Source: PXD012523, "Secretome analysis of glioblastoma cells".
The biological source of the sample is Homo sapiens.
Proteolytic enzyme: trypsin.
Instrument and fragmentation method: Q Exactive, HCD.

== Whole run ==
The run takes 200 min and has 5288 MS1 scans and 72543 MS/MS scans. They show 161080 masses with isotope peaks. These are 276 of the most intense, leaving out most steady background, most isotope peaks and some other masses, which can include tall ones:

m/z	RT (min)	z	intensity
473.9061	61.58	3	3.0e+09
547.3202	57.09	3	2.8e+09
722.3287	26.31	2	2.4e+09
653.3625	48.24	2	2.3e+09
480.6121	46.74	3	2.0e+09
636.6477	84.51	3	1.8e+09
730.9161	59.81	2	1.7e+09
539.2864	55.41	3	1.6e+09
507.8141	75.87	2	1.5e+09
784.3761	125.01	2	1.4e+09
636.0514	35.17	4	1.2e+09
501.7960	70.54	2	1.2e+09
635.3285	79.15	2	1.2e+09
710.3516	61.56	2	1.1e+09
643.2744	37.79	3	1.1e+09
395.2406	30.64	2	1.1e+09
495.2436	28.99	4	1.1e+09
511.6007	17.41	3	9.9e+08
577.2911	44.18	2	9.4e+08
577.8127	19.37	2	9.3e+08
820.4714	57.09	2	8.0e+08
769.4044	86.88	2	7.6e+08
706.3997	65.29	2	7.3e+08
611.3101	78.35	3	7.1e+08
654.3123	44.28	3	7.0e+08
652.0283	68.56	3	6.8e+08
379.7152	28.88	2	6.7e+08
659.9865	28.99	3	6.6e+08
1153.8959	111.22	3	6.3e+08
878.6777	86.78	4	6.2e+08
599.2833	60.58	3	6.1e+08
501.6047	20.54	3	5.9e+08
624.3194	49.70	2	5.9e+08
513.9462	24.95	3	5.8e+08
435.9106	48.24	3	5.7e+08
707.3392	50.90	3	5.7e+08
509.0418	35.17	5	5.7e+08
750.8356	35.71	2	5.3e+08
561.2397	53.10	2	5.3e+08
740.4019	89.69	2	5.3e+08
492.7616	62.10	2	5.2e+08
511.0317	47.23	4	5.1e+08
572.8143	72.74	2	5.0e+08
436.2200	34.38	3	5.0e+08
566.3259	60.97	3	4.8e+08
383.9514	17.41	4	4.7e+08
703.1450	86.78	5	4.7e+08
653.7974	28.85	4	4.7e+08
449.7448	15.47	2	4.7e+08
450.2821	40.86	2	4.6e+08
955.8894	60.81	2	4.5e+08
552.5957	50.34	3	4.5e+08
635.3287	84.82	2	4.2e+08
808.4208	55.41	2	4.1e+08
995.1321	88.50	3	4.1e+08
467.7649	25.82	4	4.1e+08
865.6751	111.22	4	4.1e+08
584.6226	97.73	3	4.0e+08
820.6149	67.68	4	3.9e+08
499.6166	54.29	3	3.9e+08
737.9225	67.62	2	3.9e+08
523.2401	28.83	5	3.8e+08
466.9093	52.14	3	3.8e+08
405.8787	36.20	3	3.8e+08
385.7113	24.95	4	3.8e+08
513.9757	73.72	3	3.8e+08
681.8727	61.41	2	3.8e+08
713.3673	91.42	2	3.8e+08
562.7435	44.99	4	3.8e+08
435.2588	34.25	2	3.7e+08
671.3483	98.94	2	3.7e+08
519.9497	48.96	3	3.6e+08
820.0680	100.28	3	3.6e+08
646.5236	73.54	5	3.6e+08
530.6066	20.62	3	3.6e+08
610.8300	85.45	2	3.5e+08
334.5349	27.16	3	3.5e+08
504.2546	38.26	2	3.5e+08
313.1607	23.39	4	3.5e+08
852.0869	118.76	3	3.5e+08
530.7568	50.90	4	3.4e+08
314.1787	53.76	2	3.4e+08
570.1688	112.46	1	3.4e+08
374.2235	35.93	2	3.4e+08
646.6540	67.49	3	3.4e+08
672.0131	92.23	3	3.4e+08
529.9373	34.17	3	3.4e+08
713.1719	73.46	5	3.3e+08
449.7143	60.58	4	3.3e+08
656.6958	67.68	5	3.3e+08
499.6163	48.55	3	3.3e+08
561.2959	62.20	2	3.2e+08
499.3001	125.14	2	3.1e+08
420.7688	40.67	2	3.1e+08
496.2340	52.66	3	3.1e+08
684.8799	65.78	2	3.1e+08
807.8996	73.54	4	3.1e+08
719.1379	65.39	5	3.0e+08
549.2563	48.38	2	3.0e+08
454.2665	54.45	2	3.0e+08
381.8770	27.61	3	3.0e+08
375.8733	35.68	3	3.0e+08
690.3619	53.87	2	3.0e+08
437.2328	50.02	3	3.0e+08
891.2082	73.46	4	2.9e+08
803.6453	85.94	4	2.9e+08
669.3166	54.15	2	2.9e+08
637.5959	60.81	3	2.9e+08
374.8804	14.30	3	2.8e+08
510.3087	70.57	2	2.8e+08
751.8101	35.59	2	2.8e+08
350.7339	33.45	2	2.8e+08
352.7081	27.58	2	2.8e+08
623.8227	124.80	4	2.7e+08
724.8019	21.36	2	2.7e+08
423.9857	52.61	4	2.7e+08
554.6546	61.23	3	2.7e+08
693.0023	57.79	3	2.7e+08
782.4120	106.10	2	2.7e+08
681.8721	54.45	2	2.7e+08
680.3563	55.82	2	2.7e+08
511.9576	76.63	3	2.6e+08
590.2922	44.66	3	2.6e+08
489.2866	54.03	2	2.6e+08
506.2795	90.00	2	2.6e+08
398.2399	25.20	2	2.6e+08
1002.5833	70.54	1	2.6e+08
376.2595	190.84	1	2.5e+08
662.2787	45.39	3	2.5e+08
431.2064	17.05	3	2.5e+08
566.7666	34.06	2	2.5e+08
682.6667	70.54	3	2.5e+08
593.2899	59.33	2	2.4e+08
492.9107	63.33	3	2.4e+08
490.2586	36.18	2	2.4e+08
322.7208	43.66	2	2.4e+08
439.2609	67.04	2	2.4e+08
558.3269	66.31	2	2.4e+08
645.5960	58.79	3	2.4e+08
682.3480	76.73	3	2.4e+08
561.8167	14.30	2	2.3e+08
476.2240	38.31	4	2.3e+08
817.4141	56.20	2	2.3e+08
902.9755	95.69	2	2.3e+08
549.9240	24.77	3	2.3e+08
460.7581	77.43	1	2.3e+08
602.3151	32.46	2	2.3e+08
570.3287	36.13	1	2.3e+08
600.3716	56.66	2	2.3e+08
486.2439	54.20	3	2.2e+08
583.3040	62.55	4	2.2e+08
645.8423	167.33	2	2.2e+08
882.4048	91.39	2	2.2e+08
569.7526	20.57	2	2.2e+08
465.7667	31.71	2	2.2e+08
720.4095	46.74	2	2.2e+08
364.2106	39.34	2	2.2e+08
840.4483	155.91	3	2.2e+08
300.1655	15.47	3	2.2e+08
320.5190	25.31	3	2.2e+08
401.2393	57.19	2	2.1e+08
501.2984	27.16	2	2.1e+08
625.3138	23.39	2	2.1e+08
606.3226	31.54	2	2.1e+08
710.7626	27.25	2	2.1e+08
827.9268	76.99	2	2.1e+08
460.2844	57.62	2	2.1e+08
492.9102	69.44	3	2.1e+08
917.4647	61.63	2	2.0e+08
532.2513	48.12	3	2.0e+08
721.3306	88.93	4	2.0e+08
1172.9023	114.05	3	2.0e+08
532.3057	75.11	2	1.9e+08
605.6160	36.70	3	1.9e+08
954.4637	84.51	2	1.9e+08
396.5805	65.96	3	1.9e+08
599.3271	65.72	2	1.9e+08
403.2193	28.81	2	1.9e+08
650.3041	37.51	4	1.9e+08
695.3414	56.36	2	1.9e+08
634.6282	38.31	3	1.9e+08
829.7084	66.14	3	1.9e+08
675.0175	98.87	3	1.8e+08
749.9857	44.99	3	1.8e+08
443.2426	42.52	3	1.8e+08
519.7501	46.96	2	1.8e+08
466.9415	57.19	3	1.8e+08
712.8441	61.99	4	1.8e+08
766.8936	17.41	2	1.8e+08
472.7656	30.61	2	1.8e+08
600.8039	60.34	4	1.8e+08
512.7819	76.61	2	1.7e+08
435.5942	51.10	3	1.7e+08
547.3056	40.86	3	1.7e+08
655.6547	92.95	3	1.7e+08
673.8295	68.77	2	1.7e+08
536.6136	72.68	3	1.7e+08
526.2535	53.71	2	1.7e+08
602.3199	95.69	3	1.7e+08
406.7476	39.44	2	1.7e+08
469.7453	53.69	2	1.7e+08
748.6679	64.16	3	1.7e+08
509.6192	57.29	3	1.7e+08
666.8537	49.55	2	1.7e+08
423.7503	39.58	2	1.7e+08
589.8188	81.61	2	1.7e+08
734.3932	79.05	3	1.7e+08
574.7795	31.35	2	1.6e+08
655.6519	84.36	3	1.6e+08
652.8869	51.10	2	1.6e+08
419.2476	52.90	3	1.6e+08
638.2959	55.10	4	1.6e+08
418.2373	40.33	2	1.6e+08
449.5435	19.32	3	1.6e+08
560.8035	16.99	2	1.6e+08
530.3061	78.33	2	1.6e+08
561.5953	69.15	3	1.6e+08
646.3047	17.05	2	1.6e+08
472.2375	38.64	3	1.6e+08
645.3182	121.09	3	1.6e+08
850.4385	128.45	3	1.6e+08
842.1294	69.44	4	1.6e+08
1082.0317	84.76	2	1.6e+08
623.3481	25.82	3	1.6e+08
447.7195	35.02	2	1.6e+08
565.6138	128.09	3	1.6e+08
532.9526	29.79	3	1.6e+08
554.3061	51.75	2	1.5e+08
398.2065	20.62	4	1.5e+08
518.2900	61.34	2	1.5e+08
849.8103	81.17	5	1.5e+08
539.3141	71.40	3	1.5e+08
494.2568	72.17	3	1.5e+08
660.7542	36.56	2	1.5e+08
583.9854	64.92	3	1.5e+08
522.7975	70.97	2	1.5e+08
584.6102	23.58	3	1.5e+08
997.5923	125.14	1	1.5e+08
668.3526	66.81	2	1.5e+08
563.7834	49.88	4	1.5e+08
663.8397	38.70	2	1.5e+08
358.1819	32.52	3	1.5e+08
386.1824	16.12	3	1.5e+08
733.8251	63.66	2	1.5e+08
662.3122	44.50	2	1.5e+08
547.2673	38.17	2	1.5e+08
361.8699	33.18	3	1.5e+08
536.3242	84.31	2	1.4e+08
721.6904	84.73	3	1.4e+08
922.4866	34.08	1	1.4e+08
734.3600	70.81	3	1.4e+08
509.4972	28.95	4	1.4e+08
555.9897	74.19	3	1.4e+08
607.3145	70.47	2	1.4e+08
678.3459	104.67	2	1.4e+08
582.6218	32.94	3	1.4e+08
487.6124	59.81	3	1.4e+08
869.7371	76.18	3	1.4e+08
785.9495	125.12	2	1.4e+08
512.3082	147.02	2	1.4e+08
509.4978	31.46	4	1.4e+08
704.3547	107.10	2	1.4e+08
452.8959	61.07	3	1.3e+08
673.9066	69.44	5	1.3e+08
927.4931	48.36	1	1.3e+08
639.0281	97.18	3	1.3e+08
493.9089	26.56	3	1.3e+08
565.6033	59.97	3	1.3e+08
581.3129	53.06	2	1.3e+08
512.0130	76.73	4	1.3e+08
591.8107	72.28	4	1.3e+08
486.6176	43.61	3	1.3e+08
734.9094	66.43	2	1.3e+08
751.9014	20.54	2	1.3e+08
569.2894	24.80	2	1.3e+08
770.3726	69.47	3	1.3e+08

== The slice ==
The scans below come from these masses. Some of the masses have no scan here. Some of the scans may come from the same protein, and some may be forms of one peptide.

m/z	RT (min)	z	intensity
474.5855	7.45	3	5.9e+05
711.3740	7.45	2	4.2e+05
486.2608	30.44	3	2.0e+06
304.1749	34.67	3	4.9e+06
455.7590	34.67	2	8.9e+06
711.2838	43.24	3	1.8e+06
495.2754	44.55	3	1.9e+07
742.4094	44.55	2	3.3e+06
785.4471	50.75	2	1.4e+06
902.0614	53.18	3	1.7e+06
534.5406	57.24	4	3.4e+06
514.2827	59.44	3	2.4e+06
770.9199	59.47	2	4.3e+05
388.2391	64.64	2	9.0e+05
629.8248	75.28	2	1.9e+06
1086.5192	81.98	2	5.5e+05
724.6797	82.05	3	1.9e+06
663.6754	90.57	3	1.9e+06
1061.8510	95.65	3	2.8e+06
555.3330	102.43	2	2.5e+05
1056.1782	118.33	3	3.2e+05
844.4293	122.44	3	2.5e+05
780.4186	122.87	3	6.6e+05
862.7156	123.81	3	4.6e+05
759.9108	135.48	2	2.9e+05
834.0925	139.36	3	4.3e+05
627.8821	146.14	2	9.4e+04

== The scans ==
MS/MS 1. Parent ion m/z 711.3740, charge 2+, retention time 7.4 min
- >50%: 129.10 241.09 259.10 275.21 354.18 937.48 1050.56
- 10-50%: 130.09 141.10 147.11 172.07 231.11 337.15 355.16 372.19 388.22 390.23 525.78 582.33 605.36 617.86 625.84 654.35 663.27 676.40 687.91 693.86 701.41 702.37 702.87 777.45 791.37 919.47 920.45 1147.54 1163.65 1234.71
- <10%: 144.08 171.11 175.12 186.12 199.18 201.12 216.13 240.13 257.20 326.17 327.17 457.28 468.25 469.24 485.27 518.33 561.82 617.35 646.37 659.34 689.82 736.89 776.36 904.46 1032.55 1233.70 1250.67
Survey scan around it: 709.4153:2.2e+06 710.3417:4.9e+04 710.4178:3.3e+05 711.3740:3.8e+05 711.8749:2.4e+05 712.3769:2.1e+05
Assigned peaks: y1 +K 147.11, y2 +K 275.21, y3 +D 390.23, y4 +K 518.33, y5 +S 605.36, y6 +A 676.40, y7 +T 777.45, y8 +C[Carbamidomethyl] 937.48, y8²⁺ 469.24, y9 +I 1050.56, y9²⁺ 525.78, y10 +L 1163.65, y10²⁺ 582.33, y11 +S 1250.67, y11²⁺ 625.84, y12²⁺ +G 654.35, b2 +NG 172.07, b3 +S 259.10, b4 +L 372.19, b5 +I 485.27, b11 1147.54, y1-H2O 129.10, y1-NH3 130.09, y2-H2O 257.20, y8-H2O 919.47, y8-NH3 920.45, y9-H2O 1032.55, b3-H2O 241.09, b4-H2O 354.18, b4-NH3 355.16, b5-NH3 468.25, a2 144.08, a3 231.11, a5 457.28, precursor-H2O²⁺ 702.37, precursor-NH3²⁺ 702.87, SL internal 201.12, SK internal 216.13, TASK internal 388.22
Proposed sequence: NGSLIC[Carbamidomethyl]TASKDKK [near certain, 99%]
Source protein: Coronin-1C (CORO1C, Q9ULV4)

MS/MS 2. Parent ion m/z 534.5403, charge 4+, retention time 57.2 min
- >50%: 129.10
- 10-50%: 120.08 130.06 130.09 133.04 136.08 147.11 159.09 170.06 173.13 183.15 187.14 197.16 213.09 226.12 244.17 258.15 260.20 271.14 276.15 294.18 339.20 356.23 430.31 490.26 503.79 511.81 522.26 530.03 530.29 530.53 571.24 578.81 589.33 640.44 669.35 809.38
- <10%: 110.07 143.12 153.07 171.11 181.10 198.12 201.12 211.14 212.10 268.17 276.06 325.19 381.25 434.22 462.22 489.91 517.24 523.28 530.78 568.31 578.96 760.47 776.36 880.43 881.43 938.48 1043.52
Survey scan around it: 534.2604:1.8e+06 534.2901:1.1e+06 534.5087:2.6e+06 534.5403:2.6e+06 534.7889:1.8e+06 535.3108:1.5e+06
Assigned peaks: y1 +K 147.11, y2 +L 260.20, y3²⁺ +L 187.14, y4 +G 430.31, y6 +PL 640.44, y16³⁺ 669.35, b8 1043.52, b8²⁺ 522.26, b14²⁺ 881.43, y1-H2O 129.10, y1-NH3 130.09, precursor-NH3⁴⁺ 530.03, PLG internal 268.17, PLGL internal 381.25, IC[Carbamidomethyl]DK internal 517.24, imm C(cam) 133.04, imm Y 136.08, precursor-NH3⁴⁺+i 530.29, precursor-NH3⁴⁺+2i 530.53, precursor-NH3⁴⁺+3i 530.78
Proposed sequence: KC[Carbamidomethyl]RPIIC[Carbamidomethyl]DKYC[Carbamidomethyl]PLGLLK with an M+1 precursor [very likely, 90%]
Source protein: Cysteine-rich motor neuron 1 protein (CRIM1, Q9NZV1)

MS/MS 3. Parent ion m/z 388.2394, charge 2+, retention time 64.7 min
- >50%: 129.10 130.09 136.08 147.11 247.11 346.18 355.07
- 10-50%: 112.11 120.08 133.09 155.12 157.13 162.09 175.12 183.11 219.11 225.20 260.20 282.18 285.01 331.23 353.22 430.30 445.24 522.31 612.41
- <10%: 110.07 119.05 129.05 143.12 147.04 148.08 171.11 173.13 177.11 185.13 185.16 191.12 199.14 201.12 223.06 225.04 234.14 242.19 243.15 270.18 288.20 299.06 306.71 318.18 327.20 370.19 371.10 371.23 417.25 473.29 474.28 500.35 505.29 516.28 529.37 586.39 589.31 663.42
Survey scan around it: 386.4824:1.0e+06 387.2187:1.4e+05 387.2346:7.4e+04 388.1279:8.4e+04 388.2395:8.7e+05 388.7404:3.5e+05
Assigned peaks: y1 +K 147.11, y2 +L 260.20, y3 +A 331.23, y4 +V 430.30, y5 +V 529.37, y6 +G 586.39, b2 +[Delta:H(2)C(2)]-YG 247.11, b3 +V 346.18, b4 +V 445.24, b5 +A 516.28, y1-H2O 129.10, y1-NH3 130.09, y2-H2O 242.19, a1 162.09, a2 219.11, a3 318.18, a4 417.25, VA-CO internal 143.12, AL-CO internal 157.13, VA internal 171.11, AL internal 185.13, VV internal 199.14, VVA internal 270.18, GVVA internal 327.20, imm Y 136.08
Proposed sequence: [Delta:H(2)C(2)]-YGVVALK [very likely, 85%]; alternatively another sequence or form [long shot, 15%]
Source protein: Collagen alpha-3(VI) chain (COL6A3, P12111)

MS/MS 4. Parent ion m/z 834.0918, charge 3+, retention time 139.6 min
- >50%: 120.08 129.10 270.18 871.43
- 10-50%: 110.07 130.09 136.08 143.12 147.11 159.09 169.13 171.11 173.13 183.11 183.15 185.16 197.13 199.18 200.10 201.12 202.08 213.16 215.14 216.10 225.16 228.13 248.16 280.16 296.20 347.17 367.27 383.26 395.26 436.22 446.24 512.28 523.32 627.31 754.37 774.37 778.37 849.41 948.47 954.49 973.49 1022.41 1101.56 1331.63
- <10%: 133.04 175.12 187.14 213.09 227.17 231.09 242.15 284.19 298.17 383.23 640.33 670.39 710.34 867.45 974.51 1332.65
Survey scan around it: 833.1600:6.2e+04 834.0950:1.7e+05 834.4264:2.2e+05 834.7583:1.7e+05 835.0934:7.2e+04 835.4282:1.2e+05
Assigned peaks: y1 +K 147.11, y2 +T 248.16, y5 +TYQ 640.33, y6 +N 754.37, y7 +L 867.45, y8 +S 954.49, y9 +F 1101.56, y11 +TE 1331.63, b2 +[Delta:H(2)C(2)]-VG 183.11, b3 +L 296.20, b4 +V 395.26, b5 +Q 523.32, b6 +F 670.39, b9 +SDT 973.49, y1-H2O 129.10, y1-NH3 130.09, a4 367.27, GLV internal 270.18, TPV-H2O internal 280.16, TPV internal 298.17, imm F 120.08, imm Y 136.08
Proposed sequence: [Delta:H(2)C(2)]-VGLVQFSDTPVTEFSLNTYQTK [very likely, 90%]
Source protein: Collagen alpha-3(VI) chain (COL6A3, P12111)

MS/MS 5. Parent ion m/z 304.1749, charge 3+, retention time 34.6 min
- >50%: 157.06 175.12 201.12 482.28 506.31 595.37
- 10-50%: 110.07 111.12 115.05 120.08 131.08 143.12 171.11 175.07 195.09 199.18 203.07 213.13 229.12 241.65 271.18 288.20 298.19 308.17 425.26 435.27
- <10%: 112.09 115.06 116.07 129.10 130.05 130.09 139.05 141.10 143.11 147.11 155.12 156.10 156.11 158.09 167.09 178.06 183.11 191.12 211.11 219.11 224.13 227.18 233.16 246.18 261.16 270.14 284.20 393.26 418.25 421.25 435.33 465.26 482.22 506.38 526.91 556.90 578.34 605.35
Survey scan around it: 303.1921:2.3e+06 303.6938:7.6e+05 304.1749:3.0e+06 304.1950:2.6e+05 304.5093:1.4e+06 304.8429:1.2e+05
Assigned peaks: y1 +R 175.12, y2 +L 288.20, y3 +H 425.26, y3²⁺ 213.13, y4 +G 482.28, y4²⁺ 241.65, y5 +L 595.37, y5²⁺ 298.19, b2 +SD 203.07, y1-NH3 158.09, y2-NH3 271.18, y4-NH3 465.26, y5-NH3 578.34, a2 175.07, LG-CO internal 143.12, GH-CO internal 167.09, LG internal 171.11, GH internal 195.09, IL-CO internal 199.18, DI-CO internal 201.12, IL internal 227.18, DI internal 229.12, ILG internal 284.20, LGH internal 308.17, ILGH internal 421.25, imm H 110.07, imm R-NH3 112.09
Proposed sequence: SDILGHLR [near certain, 99%]
Source protein: Collagen alpha-3(VI) chain (COL6A3, P12111)

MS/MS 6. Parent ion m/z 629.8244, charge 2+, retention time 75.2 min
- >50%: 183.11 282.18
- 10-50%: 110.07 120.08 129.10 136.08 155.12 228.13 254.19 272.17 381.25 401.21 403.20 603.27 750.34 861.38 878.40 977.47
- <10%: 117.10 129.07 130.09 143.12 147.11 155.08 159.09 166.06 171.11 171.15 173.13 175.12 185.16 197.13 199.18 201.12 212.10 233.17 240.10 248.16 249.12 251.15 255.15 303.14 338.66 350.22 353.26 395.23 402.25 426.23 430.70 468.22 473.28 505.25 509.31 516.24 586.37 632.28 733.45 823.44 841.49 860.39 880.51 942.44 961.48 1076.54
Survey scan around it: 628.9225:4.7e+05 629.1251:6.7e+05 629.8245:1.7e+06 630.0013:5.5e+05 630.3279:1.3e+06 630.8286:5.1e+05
Assigned peaks: y1 +R 175.12, y2 +P 272.17, y3 +E 401.21, y4 +D 516.24, y5 +S 603.27, y6 +F 750.34, y7 +Q 878.40, y8 +V 977.47, y9 +V 1076.54, b2 +[Delta:H(2)C(2)]-VG 183.11, b3 +V 282.18, b4 +V 381.25, b5 +Q 509.31, y2-NH3 255.15, y7-H2O 860.39, y7-NH3 861.38, y7-H2O²⁺ 430.70, a2 155.12, a3 254.19, a4 353.26, VQ internal 228.13, imm F 120.08
Proposed sequence: [Delta:H(2)C(2)]-VGVVQFSDEPR [very likely, 85%]; alternatively another sequence or form [long shot, 15%]
Source protein: Collagen alpha-3(VI) chain (COL6A3, P12111)

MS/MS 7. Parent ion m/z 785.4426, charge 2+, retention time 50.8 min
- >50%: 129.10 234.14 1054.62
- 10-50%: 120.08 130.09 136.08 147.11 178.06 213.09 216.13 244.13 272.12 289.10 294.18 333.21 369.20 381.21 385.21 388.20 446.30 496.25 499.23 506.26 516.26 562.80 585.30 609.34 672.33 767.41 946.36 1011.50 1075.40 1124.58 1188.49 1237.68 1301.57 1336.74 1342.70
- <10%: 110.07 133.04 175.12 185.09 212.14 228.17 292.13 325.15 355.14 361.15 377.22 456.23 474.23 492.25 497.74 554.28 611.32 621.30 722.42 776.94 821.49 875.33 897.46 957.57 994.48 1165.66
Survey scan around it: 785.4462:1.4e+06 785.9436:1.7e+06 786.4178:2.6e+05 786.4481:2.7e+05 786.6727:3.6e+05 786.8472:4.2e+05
Assigned peaks: y1 +K 147.11, y2 +S 234.14, y3 +V 333.21, y4 +L 446.30, y9 957.57, y10 +P 1054.62, y12 +C[Carbamidomethyl]Q 1342.70, b2 +KV 228.17, b3 +C[Carbamidomethyl] 388.20, b4 +Q 516.26, b8 897.46, b9 +N 1011.50, b9²⁺ 506.26, b10 +I 1124.58, b10²⁺ 562.80, b11 +L 1237.68, b12 +V 1336.74, y1-H2O 129.10, y1-NH3 130.09, y2-H2O 216.13, y11-NH3 1165.66, b4-NH3 499.23, b9-NH3 994.48, b9-NH3²⁺ 497.74, b10-NH3²⁺ 554.28, precursor-NH3²⁺ 776.94, C[Carbamidomethyl]Q internal 289.10, PGNLN internal 496.25, PGNLNI internal 609.34, imm C(cam) 133.04
Proposed sequence: KVC[Carbamidomethyl]QPGNLNILVSK [near certain, 99%]
Source protein: Cysteine-rich motor neuron 1 protein (CRIM1, Q9NZV1)

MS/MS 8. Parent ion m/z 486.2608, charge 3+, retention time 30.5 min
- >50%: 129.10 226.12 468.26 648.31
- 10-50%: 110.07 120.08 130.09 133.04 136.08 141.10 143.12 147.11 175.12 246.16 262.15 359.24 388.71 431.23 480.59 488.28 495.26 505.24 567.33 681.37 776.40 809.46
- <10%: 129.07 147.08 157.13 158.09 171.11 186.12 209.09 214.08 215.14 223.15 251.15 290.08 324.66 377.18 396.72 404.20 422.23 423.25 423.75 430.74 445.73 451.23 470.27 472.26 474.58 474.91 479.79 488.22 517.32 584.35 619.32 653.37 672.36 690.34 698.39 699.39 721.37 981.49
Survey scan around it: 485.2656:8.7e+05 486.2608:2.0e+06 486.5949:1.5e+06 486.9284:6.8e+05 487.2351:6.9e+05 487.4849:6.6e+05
Assigned peaks: y1 +R 175.12, y2 +A 246.16, y3 +I 359.24, y4 +E 488.28, y5 +C[Carbamidomethyl] 648.31, y5²⁺ 324.66, y6 +K 776.40, y6²⁺ 388.71, y7²⁺ +N 445.73, y8²⁺ +V 495.26, b4 468.26, b5 +V 567.33, b6 +N 681.37, b7 +K 809.46, y1-NH3 158.09, y4-H2O 470.27, b4-NH3 451.23, b4-NH3²⁺ 226.12, b7-NH3²⁺ 396.72, a6 653.37, precursor-NH3³⁺ 480.59, GL-CO internal 143.12, GL internal 171.11, C[Carbamidomethyl]E internal 290.08, imm C(cam) 133.04
Proposed sequence: [Delta:H(2)C(2)]-RGLDVNKC[Carbamidomethyl]EIAR [very likely, 85%]; alternatively another sequence or form [long shot, 15%]
Source protein: Coronin-1C (CORO1C, Q9ULV4)

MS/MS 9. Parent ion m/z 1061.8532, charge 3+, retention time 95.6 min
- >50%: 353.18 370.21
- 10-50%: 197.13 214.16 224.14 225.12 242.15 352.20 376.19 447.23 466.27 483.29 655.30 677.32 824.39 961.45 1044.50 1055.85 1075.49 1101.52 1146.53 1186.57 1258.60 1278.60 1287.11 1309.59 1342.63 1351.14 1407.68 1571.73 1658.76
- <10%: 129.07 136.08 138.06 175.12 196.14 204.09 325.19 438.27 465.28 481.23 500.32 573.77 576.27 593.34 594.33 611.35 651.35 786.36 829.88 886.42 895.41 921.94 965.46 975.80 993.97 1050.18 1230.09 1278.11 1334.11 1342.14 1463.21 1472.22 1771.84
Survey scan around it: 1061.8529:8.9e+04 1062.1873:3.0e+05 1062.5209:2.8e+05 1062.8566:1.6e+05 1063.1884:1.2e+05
Assigned peaks: y1 +R 175.12, y4 +GGS 376.19, y5 +A 447.23, y6 +E 576.27, y7 +T 677.32, y8 +F 824.39, y9 +H 961.45, y9²⁺ 481.23, y10 +N 1075.49, y11 +A 1146.53, y11²⁺ 573.77, y12 +Y 1309.59, y12²⁺ 655.30, y14 +YV 1571.73, y14²⁺ 786.36, y15 +S 1658.76, y15²⁺ 829.88, y16 +L 1771.84, y16²⁺ 886.42, y17²⁺ +A 921.94, y18²⁺ +S 965.46, y19²⁺ +G 993.97, y20²⁺ +T 1044.50, y21²⁺ +N 1101.52, y23²⁺ +GL 1186.57, y24²⁺ +S 1230.09, y25²⁺ +G 1258.60, y26²⁺ +G 1287.11, y27²⁺ +Q 1351.14, y28²⁺ +L 1407.68, b2 +QL 242.15, b3 +Q 370.21, b4 +L 483.29, b5 +Q 611.35, y26-H2O²⁺ 1278.11, y26-NH3²⁺ 1278.60, y27-NH3²⁺ 1342.63, b2-H2O 224.14, b2-NH3 225.12, b3-H2O 352.20, b3-NH3 353.18, b4-H2O 465.28, b4-NH3 466.27, b5-H2O 593.34, b6-NH3 651.35, a2 214.16, precursor-H2O³⁺ 1055.85, AG internal 129.07, imm Y 136.08
Proposed sequence: QLQLQGGSGLNTGSALSYVYANHFTEAGGSR [near certain, 99%]
Source protein: Collagen alpha-3(VI) chain (COL6A3, P12111)

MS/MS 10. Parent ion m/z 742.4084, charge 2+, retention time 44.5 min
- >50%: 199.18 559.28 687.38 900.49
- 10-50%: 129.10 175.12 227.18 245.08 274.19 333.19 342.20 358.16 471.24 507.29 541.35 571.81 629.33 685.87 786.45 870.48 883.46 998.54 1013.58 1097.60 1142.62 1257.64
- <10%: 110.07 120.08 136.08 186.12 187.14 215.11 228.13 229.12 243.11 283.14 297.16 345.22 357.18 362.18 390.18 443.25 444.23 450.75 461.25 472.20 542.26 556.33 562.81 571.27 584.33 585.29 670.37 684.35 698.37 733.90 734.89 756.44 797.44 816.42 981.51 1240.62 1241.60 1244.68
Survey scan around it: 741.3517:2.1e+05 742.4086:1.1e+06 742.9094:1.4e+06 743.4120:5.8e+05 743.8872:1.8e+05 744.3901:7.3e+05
Assigned peaks: y1 +R 175.12, y3 +GT 333.19, y5 +PE 559.28, y6 +K 687.38, y7 +V 786.45, y8 +N 900.49, y8²⁺ 450.75, y9 +L 1013.58, y9²⁺ 507.29, y10 +E 1142.62, y10²⁺ 571.81, y11 +D 1257.64, y11²⁺ 629.33, y12²⁺ +I 685.87, b2 +II 227.18, b3 +D 342.20, b4 +E 471.24, b5 +L 584.33, b6 +N 698.37, b7 +V 797.44, y5-NH3 542.26, y8-NH3 883.46, y10-H2O²⁺ 562.81, y11-NH3 1240.62, a2 199.18, a4 443.25, a5 556.33, precursor-NH3²⁺ 733.90, LN internal 228.13, ID internal 229.12, DE internal 245.08, ELN internal 357.18, IDE internal 358.16, DELN internal 472.20
Proposed sequence: IIDELNVKPEGTR [near certain, 99%]
Source protein: Collagen alpha-3(VI) chain (COL6A3, P12111)

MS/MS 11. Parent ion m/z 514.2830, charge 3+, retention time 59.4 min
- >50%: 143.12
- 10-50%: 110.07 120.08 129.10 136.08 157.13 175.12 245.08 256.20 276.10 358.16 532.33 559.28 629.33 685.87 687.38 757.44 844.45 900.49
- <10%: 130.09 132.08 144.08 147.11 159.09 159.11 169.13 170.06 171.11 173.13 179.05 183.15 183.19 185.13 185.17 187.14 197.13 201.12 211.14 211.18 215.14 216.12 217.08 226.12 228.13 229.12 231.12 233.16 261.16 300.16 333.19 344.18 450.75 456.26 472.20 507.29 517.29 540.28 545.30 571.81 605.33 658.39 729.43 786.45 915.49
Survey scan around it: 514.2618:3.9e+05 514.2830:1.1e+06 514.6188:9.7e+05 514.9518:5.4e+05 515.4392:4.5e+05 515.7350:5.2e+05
Against scan 10, this peptide measures about 57.02 Da heavier. Recurring here: that scan's y6, y7, y8, y8²⁺, y9²⁺, y10²⁺, y11²⁺ and y12²⁺.
Assigned peaks: y1 +R 175.12, y3 +GT 333.19, y5 +PE 559.28, y6 +K 687.38, y7 +V 786.45, y8 +N 900.49, y8²⁺ 450.75, y9²⁺ +L 507.29, y10²⁺ +E 571.81, y11²⁺ +D 629.33, y12²⁺ +I 685.87, b1 +[Carbamidomethyl]-I 171.11, a1 143.12, a2 256.20, ID-CO internal 201.12, DE-CO internal 217.08, LN internal 228.13, ID internal 229.12, DE internal 245.08, IDE internal 358.16, DELN internal 472.20
Proposed sequence: [Carbamidomethyl]-IIDELNVKPEGTR [very likely, 85%]; alternatively another sequence or form [long shot, 15%]
Source protein: Collagen alpha-3(VI) chain (COL6A3, P12111)

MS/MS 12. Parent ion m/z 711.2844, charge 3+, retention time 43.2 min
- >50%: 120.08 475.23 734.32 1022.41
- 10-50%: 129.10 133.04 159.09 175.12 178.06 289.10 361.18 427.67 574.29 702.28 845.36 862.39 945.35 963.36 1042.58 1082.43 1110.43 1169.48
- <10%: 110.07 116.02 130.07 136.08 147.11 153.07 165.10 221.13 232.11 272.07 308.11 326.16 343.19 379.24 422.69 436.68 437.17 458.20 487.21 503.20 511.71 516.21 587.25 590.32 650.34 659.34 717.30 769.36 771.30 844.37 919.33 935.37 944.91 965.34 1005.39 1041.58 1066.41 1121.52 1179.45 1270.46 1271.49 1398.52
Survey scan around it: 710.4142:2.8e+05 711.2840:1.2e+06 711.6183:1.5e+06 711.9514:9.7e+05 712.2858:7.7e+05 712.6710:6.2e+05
Assigned peaks: y1 +R 175.12, y3 +GE 361.18, y4 +N 475.23, y5 +V 574.29, y6 +C[Carbamidomethyl] 734.32, y7 +Q 862.39, y8 +C[Carbamidomethyl] 1022.41, y8²⁺ 511.71, y9 +F 1169.48, b2 +WR 343.19, b4 +ED 587.25, b5 +D 702.28, b7 +C[Carbamidomethyl]T 963.36, b8 +F 1110.43, b9 +C[Carbamidomethyl] 1270.46, b10 +Q 1398.52, y4-NH3 458.20, y6-NH3 717.30, y7-H2O 844.37, y7-NH3 845.36, y7-H2O²⁺ 422.69, y8-NH3 1005.39, y8-NH3²⁺ 503.20, b2-NH3 326.16, b7-H2O 945.35, a7 935.37, a8 1082.43, C[Carbamidomethyl]Q internal 289.10, FC[Carbamidomethyl] internal 308.11, imm F 120.08, imm C(cam) 133.04, imm W 159.09
Proposed sequence: WREDDC[Carbamidomethyl]TFC[Carbamidomethyl]QC[Carbamidomethyl]VNGER [near certain, 99%]
Source protein: Cysteine-rich motor neuron 1 protein (CRIM1, Q9NZV1)

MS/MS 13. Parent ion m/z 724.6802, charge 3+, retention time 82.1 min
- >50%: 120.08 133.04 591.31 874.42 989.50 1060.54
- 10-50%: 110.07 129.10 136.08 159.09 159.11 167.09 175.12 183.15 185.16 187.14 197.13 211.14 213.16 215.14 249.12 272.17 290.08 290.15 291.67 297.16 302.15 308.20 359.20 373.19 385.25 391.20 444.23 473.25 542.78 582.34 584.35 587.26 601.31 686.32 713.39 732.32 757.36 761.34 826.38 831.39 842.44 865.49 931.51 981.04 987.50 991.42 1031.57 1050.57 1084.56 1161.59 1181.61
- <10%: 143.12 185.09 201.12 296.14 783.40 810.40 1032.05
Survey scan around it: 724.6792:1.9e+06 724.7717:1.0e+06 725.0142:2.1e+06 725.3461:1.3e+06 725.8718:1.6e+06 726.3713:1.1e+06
Assigned peaks: y1 +R 175.12, y3 +PS 359.20, y4 +N 473.25, y5 +Q 601.31, y6 +C[Carbamidomethyl] 761.34, y7 +L 874.42, y8 +L 987.50, y9 +P 1084.56, y9²⁺ 542.78, y10 +P 1181.61, y10²⁺ 591.31, b2 +VL 213.16, b3 +C[Carbamidomethyl] 373.19, b6 +ETE 732.32, b7 +V 831.39, b8 +C[Carbamidomethyl] 991.42, a2 185.16, PPL internal 308.20, imm C(cam) 133.04
Proposed sequence: VLC[Carbamidomethyl]ETEVC[Carbamidomethyl]PPLLC[Carbamidomethyl]QNPSR [near certain, 99%]
Source protein: Cysteine-rich motor neuron 1 protein (CRIM1, Q9NZV1)

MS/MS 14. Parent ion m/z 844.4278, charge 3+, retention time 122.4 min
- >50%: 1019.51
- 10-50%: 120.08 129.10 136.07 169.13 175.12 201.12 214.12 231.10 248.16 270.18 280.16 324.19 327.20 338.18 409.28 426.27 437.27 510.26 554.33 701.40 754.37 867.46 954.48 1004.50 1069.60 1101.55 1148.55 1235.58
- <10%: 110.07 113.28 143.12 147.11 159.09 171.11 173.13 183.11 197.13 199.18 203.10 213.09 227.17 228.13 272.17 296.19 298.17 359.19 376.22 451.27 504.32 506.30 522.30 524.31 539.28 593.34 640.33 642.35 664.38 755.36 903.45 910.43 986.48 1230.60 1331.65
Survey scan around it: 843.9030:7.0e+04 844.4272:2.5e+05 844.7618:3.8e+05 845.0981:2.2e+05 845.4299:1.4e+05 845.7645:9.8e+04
Against scan 4, the neutral mass is about 31.01 Da heavier. Shared peaks include that scan's y1, y2, y5, y6, y7, y8 and y11. Shifted by that mass: that scan's b2 to 214.12, b3 to 327.20, b4 to 426.27, b5 to 554.33, b6 to 701.40.
Assigned peaks: y1 +K 147.11, y2 +T 248.16, y3 +Q 376.22, y4 +Y 539.28, y5 +T 640.33, y6 +N 754.37, y7 +L 867.46, y8 +S 954.48, y10 +EF 1230.60, y11 +T 1331.65, b2 +[Carbamidomethyl]-VG 214.12, b3 +L 327.20, b4 +V 426.27, b5 +Q 554.33, b6 +F 701.40, b8 +SD 903.45, b9 +T 1004.50, b10 +P 1101.55, y3-NH3 359.19, b9-H2O 986.48, a1 129.10, GLV internal 270.18, TPV-H2O internal 280.16, TPV internal 298.17, imm F 120.08, imm Y 136.07
Proposed sequence: [Carbamidomethyl]-VGLVQFSDTPVTEFSLNTYQTK [likely, 75%]; alternatively another sequence or form [long shot, 25%]
Source protein: Collagen alpha-3(VI) chain (COL6A3, P12111), if the peptide is right

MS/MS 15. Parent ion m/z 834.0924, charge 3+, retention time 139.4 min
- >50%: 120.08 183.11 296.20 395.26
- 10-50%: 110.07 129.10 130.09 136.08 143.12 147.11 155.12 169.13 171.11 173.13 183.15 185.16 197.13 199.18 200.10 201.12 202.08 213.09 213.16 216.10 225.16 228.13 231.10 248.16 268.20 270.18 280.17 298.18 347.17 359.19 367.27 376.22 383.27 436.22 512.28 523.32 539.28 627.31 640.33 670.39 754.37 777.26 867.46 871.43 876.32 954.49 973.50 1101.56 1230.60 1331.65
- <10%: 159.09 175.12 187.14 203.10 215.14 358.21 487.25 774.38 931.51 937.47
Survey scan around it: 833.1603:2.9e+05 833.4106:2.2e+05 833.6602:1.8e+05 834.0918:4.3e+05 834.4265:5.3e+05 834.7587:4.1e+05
The same precursor as scan 4 and at about the same time. Shared peaks include that scan's y1, y2, y5, y6, y7, y8, y9 and y11.
Assigned peaks: y1 +K 147.11, y2 +T 248.16, y3 +Q 376.22, y4 +Y 539.28, y5 +T 640.33, y6 +N 754.37, y7 +L 867.46, y8 +S 954.49, y9 +F 1101.56, y10 +E 1230.60, y11 +T 1331.65, b2 +[Delta:H(2)C(2)]-VG 183.11, b3 +L 296.20, b4 +V 395.26, b5 +Q 523.32, b6 +F 670.39, b9 +SDT 973.50, y1-H2O 129.10, y1-NH3 130.09, y3-H2O 358.21, y3-NH3 359.19, a2 155.12, a3 268.20, a4 367.27, GL-CO internal 143.12, PV-CO internal 169.13, GL internal 171.11, VT-CO internal 173.13, LV-CO internal 185.16, PV internal 197.13, VT internal 201.12, TE-CO internal 203.10, TE-H2O internal 213.09, LV internal 213.16, NT internal 216.10, VQ internal 228.13, TE internal 231.10, GLV internal 270.18, TPV-H2O internal 280.17, TPV internal 298.18, imm F 120.08, imm Y 136.08
Proposed sequence: [Delta:H(2)C(2)]-VGLVQFSDTPVTEFSLNTYQTK [very likely, 90%]
Source protein: Collagen alpha-3(VI) chain (COL6A3, P12111)

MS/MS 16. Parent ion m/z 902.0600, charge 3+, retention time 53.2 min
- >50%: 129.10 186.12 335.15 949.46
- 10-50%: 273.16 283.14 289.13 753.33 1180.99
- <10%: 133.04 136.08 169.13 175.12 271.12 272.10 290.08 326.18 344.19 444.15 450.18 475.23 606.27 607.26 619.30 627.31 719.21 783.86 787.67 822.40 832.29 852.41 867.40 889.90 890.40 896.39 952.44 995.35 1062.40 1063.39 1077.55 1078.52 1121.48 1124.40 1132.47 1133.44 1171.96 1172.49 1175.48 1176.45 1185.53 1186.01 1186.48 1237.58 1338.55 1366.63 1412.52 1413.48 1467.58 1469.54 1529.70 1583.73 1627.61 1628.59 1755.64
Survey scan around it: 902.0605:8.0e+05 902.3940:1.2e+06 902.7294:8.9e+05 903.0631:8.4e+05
Assigned peaks: y1 +R 175.12, y2 +C[Carbamidomethyl] 335.15, y3 +D 450.18, y5 +GV 606.27, y6 +F 753.33, y7 +V 852.41, y8 +P 949.46, y8²⁺ 475.23, y9 +K 1077.55, y10 +C[Carbamidomethyl] 1237.58, y10²⁺ 619.30, y11 +E 1366.63, y12 +Y 1529.70, y18²⁺ 1132.47, y19²⁺ +P 1180.99, b4 344.19, b7 +PGE 627.31, b10 +C[Carbamidomethyl]C[Carbamidomethyl]D 1062.40, b11 +L 1175.48, b12 +Y 1338.55, b13 +E 1467.58, b14 +C[Carbamidomethyl] 1627.61, b21²⁺ 1185.53, y19-NH3²⁺ 1172.49, b4-H2O 326.18, precursor-NH3³⁺ 896.39, GK internal 186.12, SGK internal 273.16, C[Carbamidomethyl]K internal 289.13, EC[Carbamidomethyl] internal 290.08, PGEC[Carbamidomethyl] internal 444.15, PGEC[Carbamidomethyl]C[Carbamidomethyl]D internal 719.21, imm C(cam) 133.04, imm Y 136.08
Proposed sequence: ASGKPGEC[Carbamidomethyl]C[Carbamidomethyl]DLYEC[Carbamidomethyl]KPVFGVDC[Carbamidomethyl]R [near certain, 99%]
Source protein: Cysteine-rich motor neuron 1 protein (CRIM1, Q9NZV1)

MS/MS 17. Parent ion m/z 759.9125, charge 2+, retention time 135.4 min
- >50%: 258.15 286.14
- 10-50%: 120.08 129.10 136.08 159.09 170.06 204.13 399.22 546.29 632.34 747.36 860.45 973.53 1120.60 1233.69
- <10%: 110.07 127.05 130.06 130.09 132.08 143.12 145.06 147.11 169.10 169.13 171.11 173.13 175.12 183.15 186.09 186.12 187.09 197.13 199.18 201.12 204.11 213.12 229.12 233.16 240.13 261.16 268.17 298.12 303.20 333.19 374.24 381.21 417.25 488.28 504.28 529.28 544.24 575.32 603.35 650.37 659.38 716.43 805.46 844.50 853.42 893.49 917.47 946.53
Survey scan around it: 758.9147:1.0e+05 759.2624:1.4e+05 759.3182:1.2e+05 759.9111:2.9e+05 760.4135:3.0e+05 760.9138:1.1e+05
Assigned peaks: y1 +K 147.11, y2 +G 204.13, y3 +V 303.20, y4 +N 417.25, y5 +A 488.28, y6 +S 575.32, y7 +G 632.34, y8 +D 747.36, y9 +L 860.45, y10 +L 973.53, y11 +F 1120.60, y12 +I 1233.69, b2 +[Carbamidomethyl]-DI 286.14, b3 +I 399.22, b4 +F 546.29, b5 +L 659.38, y1-H2O 129.10, y1-NH3 130.09, y2-H2O 186.12, b3-H2O 381.21, a1 145.06, a2 258.15, AN internal 186.09, LD-CO internal 201.12, LD internal 229.12, IF-CO internal 233.16, IF internal 261.16, IIF internal 374.24, imm F 120.08
Proposed sequence: [Carbamidomethyl]-DIIFLLDGSANVGK [likely, 70%]; alternatively another sequence or form [long shot, 30%]
Source protein: Collagen alpha-3(VI) chain (COL6A3, P12111), if the peptide is right

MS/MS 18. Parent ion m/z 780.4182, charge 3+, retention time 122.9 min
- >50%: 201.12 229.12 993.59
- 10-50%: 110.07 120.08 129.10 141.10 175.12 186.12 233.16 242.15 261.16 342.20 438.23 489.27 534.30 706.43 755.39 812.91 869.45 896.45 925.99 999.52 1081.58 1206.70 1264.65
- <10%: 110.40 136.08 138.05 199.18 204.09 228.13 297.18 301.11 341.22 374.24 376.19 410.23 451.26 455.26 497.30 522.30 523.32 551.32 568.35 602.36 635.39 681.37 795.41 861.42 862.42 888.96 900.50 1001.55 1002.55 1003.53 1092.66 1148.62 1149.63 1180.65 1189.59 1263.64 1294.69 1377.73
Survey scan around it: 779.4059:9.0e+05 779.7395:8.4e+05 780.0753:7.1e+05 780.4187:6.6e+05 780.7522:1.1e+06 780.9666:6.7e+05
Assigned peaks: y1 +R 175.12, y4 +PYV 534.30, y5 +F 681.37, y6 +N 795.41, y9 +GKT 1081.58, y10 +V 1180.65, y11 +N 1294.69, y14²⁺ +GSA 755.39, y15²⁺ +D 812.91, y16²⁺ +L 869.45, y17²⁺ +L 925.99, y18²⁺ +F 999.52, b2 +DI 229.12, b3 +I 342.20, b4 +F 489.27, b5 +L 602.36, a2 201.12, GK internal 186.12, IF-CO internal 233.16, IF internal 261.16, IIF internal 374.24, imm F 120.08, imm Y 136.08
Proposed sequence: DIIFLLDGSANVGKTNFPYVR [near certain, 99%]
Source protein: Collagen alpha-3(VI) chain (COL6A3, P12111)
Probable co-eluting peptide: GALINVPPPFLGLPR (2+, m/z 780.97): b3 242.15, b6 568.35, y9 993.59, y10 1092.66, y11 1206.70

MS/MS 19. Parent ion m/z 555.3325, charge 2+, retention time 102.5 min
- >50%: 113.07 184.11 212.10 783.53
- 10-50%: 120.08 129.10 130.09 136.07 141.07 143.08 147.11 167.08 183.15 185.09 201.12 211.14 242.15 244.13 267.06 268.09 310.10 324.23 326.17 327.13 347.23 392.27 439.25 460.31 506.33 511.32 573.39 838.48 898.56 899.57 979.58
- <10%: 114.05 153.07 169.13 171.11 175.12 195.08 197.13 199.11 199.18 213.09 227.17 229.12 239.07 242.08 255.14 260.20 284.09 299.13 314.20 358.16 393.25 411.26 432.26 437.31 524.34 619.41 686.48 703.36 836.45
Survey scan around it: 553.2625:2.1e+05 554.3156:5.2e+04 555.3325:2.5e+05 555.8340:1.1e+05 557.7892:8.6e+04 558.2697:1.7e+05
Assigned peaks: y1 +K 147.11, y2 +L 260.20, y3 +S 347.23, y4 +I 460.31, y5 +L 573.39, y6 +I 686.48, y7 +P 783.53, y7²⁺ 392.27, y8 +D 898.56, b1 +[Delta:H(2)C(2)]-N 141.07, b2 +A 212.10, b3 +D 327.13, y1-H2O 129.10, y1-NH3 130.09, b2-NH3 195.08, b3-NH3 310.10, a1 113.07, a2 184.11, a3 299.13, PI-CO internal 183.15, DP-CO internal 185.09, IL-CO internal 199.18, IS internal 201.12, PI internal 211.14, DP internal 213.09, IL internal 227.17, LIS internal 314.20, PIL internal 324.23, DPI internal 326.17, PILI internal 437.31, DPIL internal 439.25, PILIS internal 524.34
Proposed sequence: [Delta:H(2)C(2)]-NADPILISLK [likely, 70%]; alternatively another sequence or form [long shot, 30%]
Source protein: Coronin-1C (CORO1C, Q9ULV4), if the peptide is right

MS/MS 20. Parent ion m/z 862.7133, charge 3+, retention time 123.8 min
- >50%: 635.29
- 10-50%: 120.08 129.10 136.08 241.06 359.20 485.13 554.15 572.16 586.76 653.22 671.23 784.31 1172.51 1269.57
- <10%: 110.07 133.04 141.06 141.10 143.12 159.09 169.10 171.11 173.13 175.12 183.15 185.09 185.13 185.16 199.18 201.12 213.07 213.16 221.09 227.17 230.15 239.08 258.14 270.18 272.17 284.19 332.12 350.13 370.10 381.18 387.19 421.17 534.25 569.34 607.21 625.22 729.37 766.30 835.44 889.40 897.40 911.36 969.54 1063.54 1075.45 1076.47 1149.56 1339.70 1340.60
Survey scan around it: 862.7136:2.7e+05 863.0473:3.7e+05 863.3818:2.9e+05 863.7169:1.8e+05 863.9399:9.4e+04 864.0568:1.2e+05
Assigned peaks: y1 +R 175.12, y3 +PS 359.20, y5 +PL 569.34, y6 +C[Carbamidomethyl] 729.37, y7 +C[Carbamidomethyl] 889.40, y9 +GE 1075.45, y10 +P 1172.51, y10²⁺ 586.76, y11 +P 1269.57, y11²⁺ 635.29, y12 +A 1340.60, b2 +C[Pyro-carbamidomethyl]P 241.06, b3 +E 370.10, b4 +D 485.13, b5 +S 572.16, b6 +V 671.23, b7 +L 784.31, b8 +I 897.40, b5-H2O 554.15, b6-H2O 653.22, a2 213.07, AP-CO internal 141.10, AP internal 169.10, PS internal 185.09, VL-CO internal 185.16, LI-CO internal 199.18, VL internal 213.16, GY internal 221.09, LI internal 227.17, EGY-H2O internal 332.12, EGY internal 350.13, PPGE internal 381.18, EGYA internal 421.17, imm C(cam) 133.04, imm Y 136.08
Proposed sequence: C[Pyro-carbamidomethyl]PEDSVLIEGYAPPGEC[Carbamidomethyl]C[Carbamidomethyl]PLPSR [likely, 75%]; alternatively another sequence or form [long shot, 25%]
Source protein: Cysteine-rich motor neuron 1 protein (CRIM1, Q9NZV1), if the peptide is right

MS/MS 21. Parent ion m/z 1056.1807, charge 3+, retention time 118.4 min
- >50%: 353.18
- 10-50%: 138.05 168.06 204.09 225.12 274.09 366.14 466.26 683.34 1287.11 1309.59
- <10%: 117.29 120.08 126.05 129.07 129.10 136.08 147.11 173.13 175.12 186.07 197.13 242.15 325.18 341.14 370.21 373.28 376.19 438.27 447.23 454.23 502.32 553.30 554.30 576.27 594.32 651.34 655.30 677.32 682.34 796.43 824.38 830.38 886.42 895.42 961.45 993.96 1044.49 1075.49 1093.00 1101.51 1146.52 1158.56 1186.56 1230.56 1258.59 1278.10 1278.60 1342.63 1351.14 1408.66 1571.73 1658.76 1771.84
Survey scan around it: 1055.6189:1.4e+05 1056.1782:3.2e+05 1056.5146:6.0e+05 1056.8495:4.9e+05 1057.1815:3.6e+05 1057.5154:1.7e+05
Against scan 9, the neutral mass is about 17.02 Da lighter. The peaks in common include that scan's y16²⁺, y19²⁺, y20²⁺, y21²⁺, y23²⁺, y25²⁺, y26²⁺ and y27²⁺. Shifted by that mass: that scan's b4 to 466.26, b5 to 594.32.
Assigned peaks: y1 +R 175.12, y4 +GGS 376.19, y5 +A 447.23, y6 +E 576.27, y7 +T 677.32, y8 +F 824.38, y9 +H 961.45, y10 +N 1075.49, y11 +A 1146.52, y12 +Y 1309.59, y12²⁺ 655.30, y13 +V 1408.66, y14 +Y 1571.73, y15 +S 1658.76, y16 +L 1771.84, y16²⁺ 886.42, y19²⁺ +GSA 993.96, y20²⁺ +T 1044.49, y21²⁺ +N 1101.51, y23²⁺ +GL 1186.56, y25²⁺ +GS 1258.59, y26²⁺ +G 1287.11, y27²⁺ +Q 1351.14, b2 +[Gln->pyro-Glu]-QL 225.12, b3 +Q 353.18, b4 +L 466.26, b5 +Q 594.32, b6 +G 651.34, y21-NH3²⁺ 1093.00, y26-H2O²⁺ 1278.10, y26-NH3²⁺ 1278.60, y27-NH3²⁺ 1342.63, a2 197.13, a3 325.18, a4 438.27, AG internal 129.07, LQ internal 242.15, QLQ internal 370.21, imm F 120.08, imm Y 136.08
Proposed sequence: [Gln->pyro-Glu]-QLQLQGGSGLNTGSALSYVYANHFTEAGGSR [near certain, 99%]
Source protein: Collagen alpha-3(VI) chain (COL6A3, P12111)

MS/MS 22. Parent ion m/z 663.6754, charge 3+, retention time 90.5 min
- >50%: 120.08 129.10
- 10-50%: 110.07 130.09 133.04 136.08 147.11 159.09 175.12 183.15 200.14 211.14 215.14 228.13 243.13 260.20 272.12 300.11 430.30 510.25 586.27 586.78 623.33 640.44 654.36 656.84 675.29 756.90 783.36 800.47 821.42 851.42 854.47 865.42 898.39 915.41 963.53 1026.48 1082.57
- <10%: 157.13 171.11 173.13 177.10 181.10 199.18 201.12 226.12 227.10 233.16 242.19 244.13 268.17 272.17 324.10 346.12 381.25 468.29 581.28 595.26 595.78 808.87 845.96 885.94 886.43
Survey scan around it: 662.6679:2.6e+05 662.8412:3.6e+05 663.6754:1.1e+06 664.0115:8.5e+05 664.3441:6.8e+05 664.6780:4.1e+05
Assigned peaks: y1 +K 147.11, y2 +L 260.20, y4 +GL 430.30, y6 +PL 640.44, y7 +C[Carbamidomethyl] 800.47, y8 +Y 963.53, b2 +C[Pyro-carbamidomethyl]R 300.11, b4 +PI 510.25, b5 +I 623.33, b6 +C[Carbamidomethyl] 783.36, b7 +D 898.39, b8 +K 1026.48, b10²⁺ +YC[Carbamidomethyl] 675.29, b13²⁺ +PLG 808.87, b14²⁺ +L 865.42, y1-H2O 129.10, y1-NH3 130.09, y2-H2O 242.19, b9-H2O²⁺ 586.27, a2 272.12, LG internal 171.11, PI-CO internal 183.15, PI internal 211.14, DK internal 244.13, PLG internal 268.17, YC[Carbamidomethyl] internal 324.10, PLGL internal 381.25, imm C(cam) 133.04, imm Y 136.08
Proposed sequence: C[Pyro-carbamidomethyl]RPIIC[Carbamidomethyl]DKYC[Carbamidomethyl]PLGLLK [likely, 75%]; alternatively another sequence or form [long shot, 25%]
Source protein: Cysteine-rich motor neuron 1 protein (CRIM1, Q9NZV1), if the peptide is right

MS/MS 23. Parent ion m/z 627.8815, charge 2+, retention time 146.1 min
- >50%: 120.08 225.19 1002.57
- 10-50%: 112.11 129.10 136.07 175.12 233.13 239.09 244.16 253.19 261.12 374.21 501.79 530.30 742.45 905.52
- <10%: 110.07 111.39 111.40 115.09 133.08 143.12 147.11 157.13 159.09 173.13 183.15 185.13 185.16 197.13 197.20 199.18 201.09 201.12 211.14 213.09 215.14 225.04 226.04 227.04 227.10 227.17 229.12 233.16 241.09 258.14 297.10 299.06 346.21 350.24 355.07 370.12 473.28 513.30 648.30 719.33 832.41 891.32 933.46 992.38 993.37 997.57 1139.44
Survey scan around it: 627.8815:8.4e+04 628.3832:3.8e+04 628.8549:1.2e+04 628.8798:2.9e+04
Assigned peaks: y1 +R 175.12, y3 +AQ 374.21, y4 +V 473.28, y5 +G 530.30, y7 +IV 742.45, y8 +Y 905.52, y9 +P 1002.57, y9²⁺ 501.79, b2 +[Delta:H(2)C(2)]-LL 253.19, b3 +P 350.24, b4 +Y 513.30, a1 112.11, a2 225.19, LP-CO internal 183.15, LP internal 211.14, PY-CO internal 233.13, PY internal 261.12, imm Y 136.07
Proposed sequence: [Delta:H(2)C(2)]-LLPYIVGVAQR [very likely, 85%]; alternatively another sequence or form [long shot, 15%]
Source protein: Collagen alpha-3(VI) chain (COL6A3, P12111)

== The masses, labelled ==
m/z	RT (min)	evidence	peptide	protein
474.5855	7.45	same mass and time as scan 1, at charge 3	NGSLIC[Carbamidomethyl]TASKDKK	CORO1C
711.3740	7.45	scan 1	NGSLIC[Carbamidomethyl]TASKDKK	CORO1C
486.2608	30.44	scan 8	[Delta:H(2)C(2)]-RGLDVNKC[Carbamidomethyl]EIAR	CORO1C
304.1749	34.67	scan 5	SDILGHLR	COL6A3
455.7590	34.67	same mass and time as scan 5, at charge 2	SDILGHLR	COL6A3
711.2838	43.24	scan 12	WREDDC[Carbamidomethyl]TFC[Carbamidomethyl]QC[Carbamidomethyl]VNGER	CRIM1
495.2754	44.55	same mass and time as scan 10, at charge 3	IIDELNVKPEGTR	COL6A3
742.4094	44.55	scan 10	IIDELNVKPEGTR	COL6A3
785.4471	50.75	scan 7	KVC[Carbamidomethyl]QPGNLNILVSK	CRIM1
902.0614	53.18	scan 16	ASGKPGEC[Carbamidomethyl]C[Carbamidomethyl]DLYEC[Carbamidomethyl]KPVFGVDC[Carbamidomethyl]R	CRIM1
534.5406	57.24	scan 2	KC[Carbamidomethyl]RPIIC[Carbamidomethyl]DKYC[Carbamidomethyl]PLGLLK with an M+1 precursor	CRIM1
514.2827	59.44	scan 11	[Carbamidomethyl]-IIDELNVKPEGTR	COL6A3
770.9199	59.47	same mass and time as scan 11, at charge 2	[Carbamidomethyl]-IIDELNVKPEGTR	COL6A3
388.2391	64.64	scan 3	[Delta:H(2)C(2)]-YGVVALK	COL6A3
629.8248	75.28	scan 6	[Delta:H(2)C(2)]-VGVVQFSDEPR	COL6A3
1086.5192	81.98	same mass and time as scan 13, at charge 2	VLC[Carbamidomethyl]ETEVC[Carbamidomethyl]PPLLC[Carbamidomethyl]QNPSR	CRIM1
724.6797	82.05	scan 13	VLC[Carbamidomethyl]ETEVC[Carbamidomethyl]PPLLC[Carbamidomethyl]QNPSR	CRIM1
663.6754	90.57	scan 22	C[Pyro-carbamidomethyl]RPIIC[Carbamidomethyl]DKYC[Carbamidomethyl]PLGLLK (uncertain)	CRIM1, if the peptide is right
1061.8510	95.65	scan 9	QLQLQGGSGLNTGSALSYVYANHFTEAGGSR	COL6A3
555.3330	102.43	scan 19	[Delta:H(2)C(2)]-NADPILISLK (uncertain)	CORO1C, if the peptide is right
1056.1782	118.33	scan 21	[Gln->pyro-Glu]-QLQLQGGSGLNTGSALSYVYANHFTEAGGSR	COL6A3
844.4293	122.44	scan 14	[Carbamidomethyl]-VGLVQFSDTPVTEFSLNTYQTK (uncertain)	COL6A3, if the peptide is right
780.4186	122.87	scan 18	DIIFLLDGSANVGKTNFPYVR	COL6A3
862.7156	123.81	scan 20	C[Pyro-carbamidomethyl]PEDSVLIEGYAPPGEC[Carbamidomethyl]C[Carbamidomethyl]PLPSR (uncertain)	CRIM1, if the peptide is right
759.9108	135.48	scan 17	[Carbamidomethyl]-DIIFLLDGSANVGK (uncertain)	COL6A3, if the peptide is right
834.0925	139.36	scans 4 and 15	[Delta:H(2)C(2)]-VGLVQFSDTPVTEFSLNTYQTK	COL6A3
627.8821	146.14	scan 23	[Delta:H(2)C(2)]-LLPYIVGVAQR	COL6A3

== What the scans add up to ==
- Scans 1 and 8: 2 peptides of Coronin-1C (CORO1C, Q9ULV4). These scans cover residues 185-197 and 323-334 of its 474 residues. Scan 19 may belong here too.
- Scans 2, 7, 12, 13 and 16: 5 peptides of Cysteine-rich motor neuron 1 protein (CRIM1, Q9NZV1). These scans cover residues 220-256, 416-431, 538-554 and 708-725 of its 1036 residues. Scans 20 and 22 may belong here too.
- Scans 3, 4, 5, 6, 9, 10, 11, 15, 18, 21 and 23: 8 peptides of Collagen alpha-3(VI) chain (COL6A3, P12111). These scans cover residues 281-291, 364-370, 415-425, 639-659, 678-738 and 862-874 of its 3177 residues. Scans 14 and 17 may belong here too.